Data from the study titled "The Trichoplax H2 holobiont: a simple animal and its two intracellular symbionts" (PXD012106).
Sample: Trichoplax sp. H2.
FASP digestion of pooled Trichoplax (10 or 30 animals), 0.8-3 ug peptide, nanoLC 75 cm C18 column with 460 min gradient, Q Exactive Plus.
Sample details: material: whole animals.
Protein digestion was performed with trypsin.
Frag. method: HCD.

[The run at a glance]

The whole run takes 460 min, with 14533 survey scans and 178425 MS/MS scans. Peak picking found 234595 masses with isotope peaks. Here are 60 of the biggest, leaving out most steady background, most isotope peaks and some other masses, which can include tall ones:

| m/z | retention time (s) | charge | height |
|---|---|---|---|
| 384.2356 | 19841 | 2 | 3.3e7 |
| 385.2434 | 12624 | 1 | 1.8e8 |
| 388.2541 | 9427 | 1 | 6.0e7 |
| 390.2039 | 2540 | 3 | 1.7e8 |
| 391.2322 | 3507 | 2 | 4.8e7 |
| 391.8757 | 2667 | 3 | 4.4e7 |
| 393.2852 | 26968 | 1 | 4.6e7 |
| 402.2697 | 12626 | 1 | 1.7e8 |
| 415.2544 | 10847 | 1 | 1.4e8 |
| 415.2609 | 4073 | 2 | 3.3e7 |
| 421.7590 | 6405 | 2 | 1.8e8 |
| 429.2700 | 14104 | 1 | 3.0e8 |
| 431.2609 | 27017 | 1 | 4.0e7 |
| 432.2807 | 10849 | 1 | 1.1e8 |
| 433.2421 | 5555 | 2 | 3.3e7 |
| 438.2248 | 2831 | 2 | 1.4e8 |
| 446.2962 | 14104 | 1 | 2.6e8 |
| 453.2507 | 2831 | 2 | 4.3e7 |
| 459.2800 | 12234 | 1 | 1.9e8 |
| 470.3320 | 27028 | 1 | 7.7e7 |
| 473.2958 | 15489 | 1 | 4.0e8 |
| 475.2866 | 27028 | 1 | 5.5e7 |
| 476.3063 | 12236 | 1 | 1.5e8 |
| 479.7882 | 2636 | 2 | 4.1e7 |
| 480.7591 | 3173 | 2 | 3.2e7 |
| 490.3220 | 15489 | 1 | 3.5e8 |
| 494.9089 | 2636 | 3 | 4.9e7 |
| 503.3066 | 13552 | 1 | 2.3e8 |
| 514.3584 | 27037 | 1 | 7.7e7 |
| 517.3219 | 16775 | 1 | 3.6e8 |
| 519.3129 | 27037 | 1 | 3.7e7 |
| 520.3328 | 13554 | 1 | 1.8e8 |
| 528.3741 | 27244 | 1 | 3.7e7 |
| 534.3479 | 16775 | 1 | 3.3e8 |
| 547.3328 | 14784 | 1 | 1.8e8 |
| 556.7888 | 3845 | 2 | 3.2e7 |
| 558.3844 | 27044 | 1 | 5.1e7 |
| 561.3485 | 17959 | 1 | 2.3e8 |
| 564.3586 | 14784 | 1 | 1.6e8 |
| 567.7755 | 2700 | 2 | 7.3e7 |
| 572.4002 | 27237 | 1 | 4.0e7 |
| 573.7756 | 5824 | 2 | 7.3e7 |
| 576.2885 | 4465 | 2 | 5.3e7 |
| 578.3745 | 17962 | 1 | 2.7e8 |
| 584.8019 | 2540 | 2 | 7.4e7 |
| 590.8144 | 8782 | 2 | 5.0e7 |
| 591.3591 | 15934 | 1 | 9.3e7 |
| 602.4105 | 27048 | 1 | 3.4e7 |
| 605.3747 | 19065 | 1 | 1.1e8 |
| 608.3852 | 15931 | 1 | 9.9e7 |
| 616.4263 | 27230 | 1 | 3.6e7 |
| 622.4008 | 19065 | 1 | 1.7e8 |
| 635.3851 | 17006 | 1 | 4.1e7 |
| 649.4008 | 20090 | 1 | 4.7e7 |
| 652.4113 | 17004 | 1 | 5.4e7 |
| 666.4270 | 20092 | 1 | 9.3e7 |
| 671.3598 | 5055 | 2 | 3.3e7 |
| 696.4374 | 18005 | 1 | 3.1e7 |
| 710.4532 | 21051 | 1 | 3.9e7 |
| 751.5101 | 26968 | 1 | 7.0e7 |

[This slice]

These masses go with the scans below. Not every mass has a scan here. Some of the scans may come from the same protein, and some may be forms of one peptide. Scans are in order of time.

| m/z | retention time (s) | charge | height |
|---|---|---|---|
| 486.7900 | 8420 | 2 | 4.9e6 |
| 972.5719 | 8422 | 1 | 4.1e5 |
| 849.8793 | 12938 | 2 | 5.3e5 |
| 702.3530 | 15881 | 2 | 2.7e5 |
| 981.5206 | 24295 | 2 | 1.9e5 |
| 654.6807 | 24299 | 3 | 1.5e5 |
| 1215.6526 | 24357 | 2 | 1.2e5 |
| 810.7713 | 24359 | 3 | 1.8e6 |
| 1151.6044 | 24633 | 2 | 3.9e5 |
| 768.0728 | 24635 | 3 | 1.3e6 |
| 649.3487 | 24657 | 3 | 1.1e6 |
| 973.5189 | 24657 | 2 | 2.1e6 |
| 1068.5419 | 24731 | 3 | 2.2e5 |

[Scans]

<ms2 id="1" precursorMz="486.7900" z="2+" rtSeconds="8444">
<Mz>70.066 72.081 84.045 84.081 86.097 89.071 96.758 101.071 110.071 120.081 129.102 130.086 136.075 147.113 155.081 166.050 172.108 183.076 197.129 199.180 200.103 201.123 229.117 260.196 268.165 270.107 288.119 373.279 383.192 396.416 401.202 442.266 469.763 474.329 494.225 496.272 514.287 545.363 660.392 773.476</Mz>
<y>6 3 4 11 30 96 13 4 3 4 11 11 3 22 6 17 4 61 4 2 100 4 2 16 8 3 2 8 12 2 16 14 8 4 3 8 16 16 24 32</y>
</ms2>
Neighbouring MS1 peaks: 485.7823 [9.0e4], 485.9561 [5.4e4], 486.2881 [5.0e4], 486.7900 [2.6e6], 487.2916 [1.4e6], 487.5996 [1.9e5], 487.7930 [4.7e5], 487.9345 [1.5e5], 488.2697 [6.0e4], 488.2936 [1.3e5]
Annotated peaks: {"y1+ +K": 147.113, "y2+ +I": 260.196, "y3+ +L": 373.279, "y4+ +T": 474.329, "y5+ +A": 545.363, "y6+ +D": 660.392, "y7+ +L": 773.476, "b2+ +AQ": 200.103, "y1-H2O+": 129.102, "y1-NH3+": 130.086, "y8-H2O++": 442.266, "b2-NH3+": 183.076, "a2+": 172.108, "internal-LD-CO": 201.123, "internal-LD": 229.117, "internal-DAT-H2O": 270.107, "internal-DAT": 288.119, "internal-LDAT": 401.202, "Imm-Q-NH3": 84.045, "Imm-K-NH3": 84.081, "Imm-L/I": 86.097, "Imm-Q": 101.071}
Suggested sequence: AQLDATLIK
Certainty: almost certain, 99%
Next best: -

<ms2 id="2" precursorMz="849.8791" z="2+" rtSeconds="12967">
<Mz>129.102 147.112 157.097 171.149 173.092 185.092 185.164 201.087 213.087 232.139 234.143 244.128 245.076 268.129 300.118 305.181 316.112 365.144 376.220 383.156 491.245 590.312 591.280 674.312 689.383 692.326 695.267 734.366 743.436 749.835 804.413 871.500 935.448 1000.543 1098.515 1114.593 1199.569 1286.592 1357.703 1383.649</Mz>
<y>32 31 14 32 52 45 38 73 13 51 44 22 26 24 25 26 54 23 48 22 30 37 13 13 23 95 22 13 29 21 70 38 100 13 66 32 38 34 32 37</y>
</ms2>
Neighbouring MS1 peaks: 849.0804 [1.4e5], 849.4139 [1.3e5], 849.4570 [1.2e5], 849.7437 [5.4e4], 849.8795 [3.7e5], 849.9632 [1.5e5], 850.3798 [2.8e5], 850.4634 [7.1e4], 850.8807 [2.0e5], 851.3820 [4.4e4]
Annotated peaks: {"y1+ +K": 147.112, "y2+ +S": 234.143, "y3+ +A": 305.181, "y4+ +A": 376.220, "y5+ +D": 491.245, "y6+ +V": 590.312, "y7+ +V": 689.383, "y8+ +D": 804.413, "y9+ +M": 935.448, "y10+ +Y": 1098.515, "y11+ +T": 1199.569, "y12+ +S": 1286.592, "y13+ +P": 1383.649, "y13++": 692.326, "y14++ +D": 749.835, "b2+ +AE": 201.087, "b3+ +D": 316.112, "y1-H2O+": 129.102, "y11-H2O++": 591.280, "a2+": 173.092, "internal-PS-CO": 157.097, "internal-PS": 185.092, "internal-DP": 213.087, "internal-ED": 245.076, "internal-DPS": 300.118, "internal-PSTYMD": 695.267}
Suggested sequence: AEDPSTYMDVVDAASK
Certainty: almost certain, 99%
Next best: -
Likely also present: LVQSGVNEGAGLILDGR, charge 2, m/z 849.46; its peaks: y2+ 232.139, y7+ 743.436, y9+ 871.500, y10+ 1000.543, y14+ 1357.703

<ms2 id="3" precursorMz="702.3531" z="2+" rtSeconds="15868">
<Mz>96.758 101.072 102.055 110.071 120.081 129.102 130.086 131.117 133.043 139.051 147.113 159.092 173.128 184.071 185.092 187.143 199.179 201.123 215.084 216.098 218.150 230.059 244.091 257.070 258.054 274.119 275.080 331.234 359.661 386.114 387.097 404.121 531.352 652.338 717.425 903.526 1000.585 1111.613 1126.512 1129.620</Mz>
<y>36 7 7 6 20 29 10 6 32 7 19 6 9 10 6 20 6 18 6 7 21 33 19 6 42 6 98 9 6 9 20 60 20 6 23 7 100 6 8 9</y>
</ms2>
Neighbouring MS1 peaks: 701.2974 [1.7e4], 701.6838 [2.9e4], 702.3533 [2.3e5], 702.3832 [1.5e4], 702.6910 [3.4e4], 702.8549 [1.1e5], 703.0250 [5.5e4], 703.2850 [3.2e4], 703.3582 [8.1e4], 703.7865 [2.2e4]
Annotated peaks: {"y1+ +K": 147.113, "y2+ +A": 218.150, "y3+ +L": 331.234, "y5+ +SL": 531.352, "y6+ +W": 717.425, "y8+ +SV": 903.526, "y9+ +P": 1000.585, "y10+ +E": 1129.620, "b2+ +C(+57.02)N": 275.080, "b3+ +E": 404.121, "y1-H2O+": 129.102, "y1-NH3+": 130.086, "y2-NH3+": 201.123, "y10-H2O+": 1111.613, "b2-H2O+": 257.070, "b2-NH3+": 258.054, "b3-H2O+": 386.114, "b3-NH3+": 387.097, "a1+": 133.043, "internal-PS": 185.092, "internal-NE-CO": 216.098, "internal-NE": 244.091, "internal-WS": 274.119, "Imm-E": 102.055, "Imm-W": 159.092}
Suggested sequence: C(+57.02)NEPSVWSLLAK
Certainty: almost certain, 99%
Next best: -

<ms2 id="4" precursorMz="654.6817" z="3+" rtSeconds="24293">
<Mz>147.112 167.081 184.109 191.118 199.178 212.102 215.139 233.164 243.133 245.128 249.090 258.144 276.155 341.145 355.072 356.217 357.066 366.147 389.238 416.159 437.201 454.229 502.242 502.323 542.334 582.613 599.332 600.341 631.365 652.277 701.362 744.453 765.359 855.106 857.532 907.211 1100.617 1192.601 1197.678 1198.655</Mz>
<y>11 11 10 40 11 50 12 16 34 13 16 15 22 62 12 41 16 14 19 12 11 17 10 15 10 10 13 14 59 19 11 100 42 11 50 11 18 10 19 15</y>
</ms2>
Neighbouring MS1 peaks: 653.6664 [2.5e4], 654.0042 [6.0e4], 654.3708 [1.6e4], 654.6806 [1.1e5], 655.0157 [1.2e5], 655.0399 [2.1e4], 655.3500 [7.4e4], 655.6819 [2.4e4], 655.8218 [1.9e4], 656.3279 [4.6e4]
Annotated peaks: {"y1+ +K": 147.112, "y2+ +E": 276.155, "y3+ +L": 389.238, "y4+ +L": 502.323, "y5+ +E": 631.365, "y6+ +I": 744.453, "y7+ +L": 857.532, "y9+ +NE": 1100.617, "y10+ +P": 1197.678, "b3+ +AFM(+15.99)": 366.147, "b6+ +TAN": 652.277, "b7+ +L": 765.359, "y2-H2O+": 258.144, "b7-CH4SO+": 701.362, "a2+": 191.118, "internal-PN-CO": 184.109, "internal-PN": 212.102, "internal-EL-CO": 215.139, "internal-EL": 243.133, "internal-M(+15.99)T": 249.090, "internal-PNE": 341.145, "internal-ELI": 356.217, "internal-LPNE": 454.229}
Suggested sequence: AFM(+15.99)TANLPNELIELLEK
Certainty: almost certain, 99%
Next best: -

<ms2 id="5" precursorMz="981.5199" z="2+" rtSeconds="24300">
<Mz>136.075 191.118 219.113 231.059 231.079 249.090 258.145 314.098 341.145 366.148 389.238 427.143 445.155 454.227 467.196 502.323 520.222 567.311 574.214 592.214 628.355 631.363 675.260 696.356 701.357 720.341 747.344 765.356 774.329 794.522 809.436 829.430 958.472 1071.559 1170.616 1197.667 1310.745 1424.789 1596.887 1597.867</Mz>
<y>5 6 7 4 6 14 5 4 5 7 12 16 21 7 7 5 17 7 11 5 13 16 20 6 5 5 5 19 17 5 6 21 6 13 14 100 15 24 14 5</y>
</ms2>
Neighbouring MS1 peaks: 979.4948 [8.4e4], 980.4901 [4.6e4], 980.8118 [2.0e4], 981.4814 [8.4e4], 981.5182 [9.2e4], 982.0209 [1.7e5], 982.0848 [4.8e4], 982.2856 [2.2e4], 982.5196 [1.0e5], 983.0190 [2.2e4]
Same neutral mass as scan 4, at another charge and at about the same time. Recurring here: that scan's b3+, b7+, y3+, y4+, y5+ and y10+.
Annotated peaks: {"y3+ +LEK": 389.238, "y4+ +L": 502.323, "y5+ +E": 631.363, "y10+": 1197.667, "y11+ +L": 1310.745, "y12+ +N": 1424.789, "y14+ +TA": 1596.887, "b2+ +AF": 219.113, "b3+ +M(+15.99)": 366.148, "b4+ +T": 467.196, "b7+ +ANL": 765.356, "y2-H2O+": 258.145, "b5-H2O+": 520.222, "b7-CH4SO+": 701.357, "b7-H2O+": 747.344, "a2+": 191.118, "internal-M(+15.99)T-H2O": 231.079, "internal-M(+15.99)T": 249.090, "internal-PNE": 341.145, "internal-LPNE": 454.227, "internal-PNELI": 567.311, "internal-PNELIE": 696.356}
Suggested sequence: AFM(+15.99)TANLPNELIELLEK
Certainty: almost certain, 99%
Next best: -

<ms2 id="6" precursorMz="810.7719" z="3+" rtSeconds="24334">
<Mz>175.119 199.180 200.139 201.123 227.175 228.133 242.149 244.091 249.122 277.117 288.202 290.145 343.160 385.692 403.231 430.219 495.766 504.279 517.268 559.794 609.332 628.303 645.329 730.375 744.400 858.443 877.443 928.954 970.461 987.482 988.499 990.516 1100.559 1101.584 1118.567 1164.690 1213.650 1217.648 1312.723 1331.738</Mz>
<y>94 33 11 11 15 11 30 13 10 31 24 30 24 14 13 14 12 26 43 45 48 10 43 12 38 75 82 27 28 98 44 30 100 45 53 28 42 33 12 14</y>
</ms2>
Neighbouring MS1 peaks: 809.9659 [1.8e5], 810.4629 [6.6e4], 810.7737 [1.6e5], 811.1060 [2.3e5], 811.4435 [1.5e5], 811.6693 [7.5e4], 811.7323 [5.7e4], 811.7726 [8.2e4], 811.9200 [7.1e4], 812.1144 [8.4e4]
Annotated peaks: {"y1+ +R": 175.119, "y2+ +D": 290.145, "y3+ +L": 403.231, "y4+ +N": 517.268, "y5+ +Q": 645.329, "y6+ +V": 744.400, "y7+ +N": 858.443, "y8+ +E": 987.482, "y9+ +I": 1100.559, "y10+ +L": 1213.650, "y11+ +V": 1312.723, "b4+": 504.279, "b8+": 877.443, "b9+ +I": 990.516, "b9++": 495.766, "b10+ +Q": 1118.567, "b10++": 559.794, "b11+ +V": 1217.648, "b11++": 609.332, "y5-NH3+": 628.303, "y8-NH3+": 970.461, "b8-H2O++": 430.219, "internal-LI-CO": 199.180, "internal-QV-CO": 200.139, "internal-LI": 227.175, "internal-QV": 228.133, "internal-IQ": 242.149, "internal-EN": 244.091, "internal-FE-CO": 249.122, "internal-FE": 277.117, "internal-EVN": 343.160}
Suggested sequence: KFEVNTSAIQVLIENVQNLDR
Certainty: almost certain, 99%
Next best: -

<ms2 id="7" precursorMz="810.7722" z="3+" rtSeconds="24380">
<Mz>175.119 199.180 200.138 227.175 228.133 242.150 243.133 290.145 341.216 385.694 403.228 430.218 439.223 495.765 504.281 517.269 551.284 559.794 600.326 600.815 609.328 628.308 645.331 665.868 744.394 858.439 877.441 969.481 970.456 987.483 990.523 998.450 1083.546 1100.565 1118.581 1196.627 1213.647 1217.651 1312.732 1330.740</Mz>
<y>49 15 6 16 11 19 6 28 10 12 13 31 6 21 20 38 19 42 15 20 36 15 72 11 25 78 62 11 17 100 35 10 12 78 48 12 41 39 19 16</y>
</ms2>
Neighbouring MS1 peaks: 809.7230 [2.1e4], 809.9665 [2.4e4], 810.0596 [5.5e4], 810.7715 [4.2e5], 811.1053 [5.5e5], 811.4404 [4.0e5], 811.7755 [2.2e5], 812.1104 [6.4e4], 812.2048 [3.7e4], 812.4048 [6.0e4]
The same precursor as scan 6. The peaks in common include that scan's y4+, y5+, y6+, y7+, y8+, y9+, y10+ and y11+.
Annotated peaks: {"y1+ +R": 175.119, "y2+ +D": 290.145, "y3+ +L": 403.228, "y4+ +N": 517.269, "y5+ +Q": 645.331, "y6+ +V": 744.394, "y7+ +N": 858.439, "y8+ +E": 987.483, "y9+ +I": 1100.565, "y10+ +L": 1213.647, "y11+ +V": 1312.732, "b4+": 504.281, "b8+": 877.441, "b8++": 439.223, "b9+ +I": 990.523, "b9++": 495.765, "b10+ +Q": 1118.581, "b10++": 559.794, "b11+ +V": 1217.651, "b11++": 609.328, "b12+ +L": 1330.740, "b12++": 665.868, "y5-NH3+": 628.308, "y8-H2O+": 969.481, "y8-NH3+": 970.456, "y9-NH3+": 1083.546, "y10-NH3+": 1196.627, "b8-H2O++": 430.218, "b10-NH3++": 551.284, "b11-NH3++": 600.815, "internal-LI-CO": 199.180, "internal-QV-CO": 200.138, "internal-LI": 227.175, "internal-QV": 228.133, "internal-IQ": 242.150, "internal-IE": 243.133, "internal-IQV": 341.216}
Suggested sequence: KFEVNTSAIQVLIENVQNLDR
Certainty: almost certain, 99%
Next best: -

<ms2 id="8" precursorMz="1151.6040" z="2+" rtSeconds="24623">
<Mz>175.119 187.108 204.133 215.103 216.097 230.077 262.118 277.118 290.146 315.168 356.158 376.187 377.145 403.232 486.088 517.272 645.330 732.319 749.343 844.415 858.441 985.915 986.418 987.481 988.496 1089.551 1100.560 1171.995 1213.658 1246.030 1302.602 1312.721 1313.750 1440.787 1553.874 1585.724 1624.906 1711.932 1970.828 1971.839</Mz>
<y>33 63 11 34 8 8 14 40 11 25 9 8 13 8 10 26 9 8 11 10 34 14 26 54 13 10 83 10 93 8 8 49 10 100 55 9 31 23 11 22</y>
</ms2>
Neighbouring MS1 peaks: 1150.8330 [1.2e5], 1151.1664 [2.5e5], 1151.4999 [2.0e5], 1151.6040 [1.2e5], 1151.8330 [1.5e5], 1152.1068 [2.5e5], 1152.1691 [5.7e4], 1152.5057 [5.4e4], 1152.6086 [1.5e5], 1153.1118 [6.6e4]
Compared with scan 6, this peptide measures about 128.10 Da lighter. The peaks in common include that scan's y3+, y4+, y5+, y7+, y8+, y9+, y10+ and y11+. Moved by the same mass: scan 6's b4+ to 376.187 (b3+ here), b8+ to 749.343 (b7+ here), b11+ to 1089.551 (b10+ here).
Annotated peaks: {"y1+ +R": 175.119, "y2+ +D": 290.146, "y3+ +L": 403.232, "y4+ +N": 517.272, "y5+ +Q": 645.330, "y7+ +NV": 858.441, "y8+ +E": 987.481, "y9+ +I": 1100.560, "y10+ +L": 1213.658, "y11+ +V": 1312.721, "y12+ +Q": 1440.787, "y13+ +I": 1553.874, "y14+ +A": 1624.906, "y15+ +S": 1711.932, "b2+ +FE": 277.118, "b3+ +V": 376.187, "b7+": 749.343, "b10+ +IQV": 1089.551, "b7-NH3+": 732.319, "b8-H2O+": 844.415, "internal-NT": 216.097, "internal-VNT": 315.168}
Suggested sequence: FEVNTSAIQVLIENVQNLDR
Certainty: almost certain, 99%
Next best: -

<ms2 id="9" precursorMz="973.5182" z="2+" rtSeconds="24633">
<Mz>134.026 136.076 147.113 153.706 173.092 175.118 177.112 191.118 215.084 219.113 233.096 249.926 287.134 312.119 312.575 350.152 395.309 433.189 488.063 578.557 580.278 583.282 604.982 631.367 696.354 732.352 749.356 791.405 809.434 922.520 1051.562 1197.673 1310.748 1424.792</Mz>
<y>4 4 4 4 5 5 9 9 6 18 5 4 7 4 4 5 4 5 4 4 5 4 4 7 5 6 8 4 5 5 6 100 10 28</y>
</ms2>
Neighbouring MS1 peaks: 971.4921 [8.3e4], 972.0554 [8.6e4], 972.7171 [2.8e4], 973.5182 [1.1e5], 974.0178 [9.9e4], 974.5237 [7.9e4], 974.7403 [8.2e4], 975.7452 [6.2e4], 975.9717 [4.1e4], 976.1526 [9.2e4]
Compared with scan 4, the neutral mass is about 16.00 Da lighter. The peaks in common include that scan's y1+, y5+ and y10+. Moved by the same mass: scan 4's b3+ to 350.152, b7+ to 749.356.
Annotated peaks: {"y1+ +K": 147.113, "y5+": 631.367, "y10+": 1197.673, "y11+ +L": 1310.748, "y12+ +N": 1424.792, "b2+ +AF": 219.113, "b3+ +M": 350.152, "b7+": 749.356, "b4-H2O+": 433.189, "a2+": 191.118, "internal-TA": 173.092, "internal-MT-H2O": 215.084, "internal-MT": 233.096, "internal-TAN": 287.134, "internal-PNELIE": 696.354}
Suggested sequence: AFMTANLPNELIELLEK
Certainty: highly likely, 90%
Next best: -

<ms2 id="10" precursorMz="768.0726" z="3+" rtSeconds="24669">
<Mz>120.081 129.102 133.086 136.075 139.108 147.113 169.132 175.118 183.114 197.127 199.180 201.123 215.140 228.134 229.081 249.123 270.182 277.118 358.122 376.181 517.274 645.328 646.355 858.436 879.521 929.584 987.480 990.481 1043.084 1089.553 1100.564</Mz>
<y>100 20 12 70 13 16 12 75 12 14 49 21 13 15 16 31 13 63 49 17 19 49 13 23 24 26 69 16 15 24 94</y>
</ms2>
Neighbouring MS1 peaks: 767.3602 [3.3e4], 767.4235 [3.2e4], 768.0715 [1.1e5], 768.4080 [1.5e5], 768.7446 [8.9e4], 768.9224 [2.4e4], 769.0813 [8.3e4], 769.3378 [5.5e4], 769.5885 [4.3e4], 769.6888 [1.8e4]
The same neutral mass as scan 8, in a different charge state. Recurring here: scan 8's b3+, b10+, y1+, y4+, y5+, y7+, y8+ and y9+.
Annotated peaks: {"y1+ +R": 175.118, "y4+ +NLD": 517.274, "y5+ +Q": 645.328, "y7+ +NV": 858.436, "y8+ +E": 987.480, "y9+ +I": 1100.564, "b2+ +FE": 277.118, "b3+ +V": 376.181, "b9+": 990.481, "b10+ +V": 1089.553, "a2+": 249.123, "internal-QV": 228.134, "Imm-F": 120.081}
Suggested sequence: FEVNTSAIQVLIENVQNLDR
Certainty: almost certain, 99%
Next best: -

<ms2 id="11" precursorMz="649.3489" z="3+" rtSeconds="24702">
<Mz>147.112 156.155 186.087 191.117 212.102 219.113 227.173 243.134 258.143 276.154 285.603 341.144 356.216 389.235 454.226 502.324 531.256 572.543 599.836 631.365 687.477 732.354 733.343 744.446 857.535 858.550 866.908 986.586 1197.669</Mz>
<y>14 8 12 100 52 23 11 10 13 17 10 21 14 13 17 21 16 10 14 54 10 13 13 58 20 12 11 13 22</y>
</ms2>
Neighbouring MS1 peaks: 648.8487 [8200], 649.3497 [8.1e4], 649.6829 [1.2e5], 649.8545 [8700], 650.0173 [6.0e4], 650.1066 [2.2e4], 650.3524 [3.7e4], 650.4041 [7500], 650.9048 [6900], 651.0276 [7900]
The same neutral mass as scan 9, at another charge. The peaks in common include scan 9's b2+, y1+, y5+ and y10+.
Annotated peaks: {"y1+ +K": 147.112, "y2+ +E": 276.154, "y3+ +L": 389.235, "y4+ +L": 502.324, "y5+ +E": 631.365, "y6+ +I": 744.446, "y7+ +L": 857.535, "y8+ +E": 986.586, "y10+ +PN": 1197.669, "b2+ +AF": 219.113, "y2-H2O+": 258.143, "a2+": 191.117, "internal-AN": 186.087, "internal-PN": 212.102, "internal-LI": 227.173, "internal-EL": 243.134, "internal-PNE": 341.144, "internal-ELI": 356.216, "internal-LPNE": 454.226}
Suggested sequence: AFMTANLPNELIELLEK
Certainty: almost certain, 99%
Next best: -

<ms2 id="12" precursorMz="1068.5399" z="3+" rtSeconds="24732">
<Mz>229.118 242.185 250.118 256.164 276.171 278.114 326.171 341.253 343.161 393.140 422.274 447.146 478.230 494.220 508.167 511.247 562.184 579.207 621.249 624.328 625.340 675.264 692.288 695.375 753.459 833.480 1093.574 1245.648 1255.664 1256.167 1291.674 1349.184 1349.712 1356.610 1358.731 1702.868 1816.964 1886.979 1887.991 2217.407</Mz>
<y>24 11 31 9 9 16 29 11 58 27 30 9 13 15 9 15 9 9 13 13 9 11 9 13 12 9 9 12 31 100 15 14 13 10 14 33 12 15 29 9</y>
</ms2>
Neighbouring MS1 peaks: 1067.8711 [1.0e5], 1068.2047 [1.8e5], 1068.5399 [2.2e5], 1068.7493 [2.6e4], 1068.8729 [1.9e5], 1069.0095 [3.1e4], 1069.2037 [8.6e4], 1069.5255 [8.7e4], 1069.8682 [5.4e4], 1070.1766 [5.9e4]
Annotated peaks: {"y3+ +FKK": 422.274, "y6+ +FAI": 753.459, "y10+": 1245.648, "y11+ +L": 1358.731, "y14+ +TNE": 1702.868, "y16+ +AI": 1886.979, "y19++ +AN(+0.98)I": 1093.574, "y22++ +PDI": 1256.167, "y23++ +A": 1291.674, "y24++ +D": 1349.184, "b2+ +LD": 229.118, "b3+ +N": 343.161, "b5+ +YD": 621.249, "b6+ +A": 692.288, "b6-NH3+": 675.264, "internal-NY-CO": 250.118, "internal-FK": 276.171, "internal-NY": 278.114, "internal-PDI": 326.171, "internal-DNY": 393.140, "internal-DNYD": 508.167, "y16+ 13C": 1887.991}
Suggested sequence: LDNYDAPDIAN(+0.98)IAITNELYEEAFAIFKK picked at isotope +1
Certainty: more likely than not, 80%
Next best: LDNYDAPDIANIAITNELYEEAFAIFKK picked at isotope +2 (less likely, 5%)
Deamidation and a 13C precursor both add about 1 Da.

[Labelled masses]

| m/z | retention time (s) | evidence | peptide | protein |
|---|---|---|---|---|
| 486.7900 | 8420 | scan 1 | AQLDATLIK | Clathrin heavy chain (B3SAN9) |
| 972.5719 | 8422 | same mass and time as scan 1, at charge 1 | AQLDATLIK | Clathrin heavy chain (B3SAN9) |
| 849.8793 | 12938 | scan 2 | AEDPSTYMDVVDAASK | Clathrin heavy chain (B3SAN9) |
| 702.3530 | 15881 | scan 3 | C(+57.02)NEPSVWSLLAK | Clathrin heavy chain (B3SAN9) |
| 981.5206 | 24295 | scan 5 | AFM(+15.99)TANLPNELIELLEK | Clathrin heavy chain (B3SAN9) |
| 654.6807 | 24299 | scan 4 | AFM(+15.99)TANLPNELIELLEK | Clathrin heavy chain (B3SAN9) |
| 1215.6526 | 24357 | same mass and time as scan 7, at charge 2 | KFEVNTSAIQVLIENVQNLDR | Clathrin heavy chain (B3SAN9) |
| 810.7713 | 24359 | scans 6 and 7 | KFEVNTSAIQVLIENVQNLDR | Clathrin heavy chain (B3SAN9) |
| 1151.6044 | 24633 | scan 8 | FEVNTSAIQVLIENVQNLDR | Clathrin heavy chain (B3SAN9) |
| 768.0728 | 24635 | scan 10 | FEVNTSAIQVLIENVQNLDR | Clathrin heavy chain (B3SAN9) |
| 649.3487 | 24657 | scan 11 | AFMTANLPNELIELLEK | Clathrin heavy chain (B3SAN9) |
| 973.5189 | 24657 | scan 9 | AFMTANLPNELIELLEK | Clathrin heavy chain (B3SAN9) |
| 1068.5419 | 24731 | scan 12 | LDNYDAPDIAN(+0.98)IAITNELYEEAFAIFKK picked at isotope +1 (uncertain) | Clathrin heavy chain (B3SAN9) |

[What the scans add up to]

- Scans 1, 2, 3, 4, 5, 6, 7, 8, 9, 10, 11 and 12: 7 peptides of Clathrin heavy chain (TRIADDRAFT_51044, B3SAN9, Trichoplax adhaerens). These scans cover residues 996-1012, 1049-1096, 1104-1124 and 1133-1148 of its 1690 residues.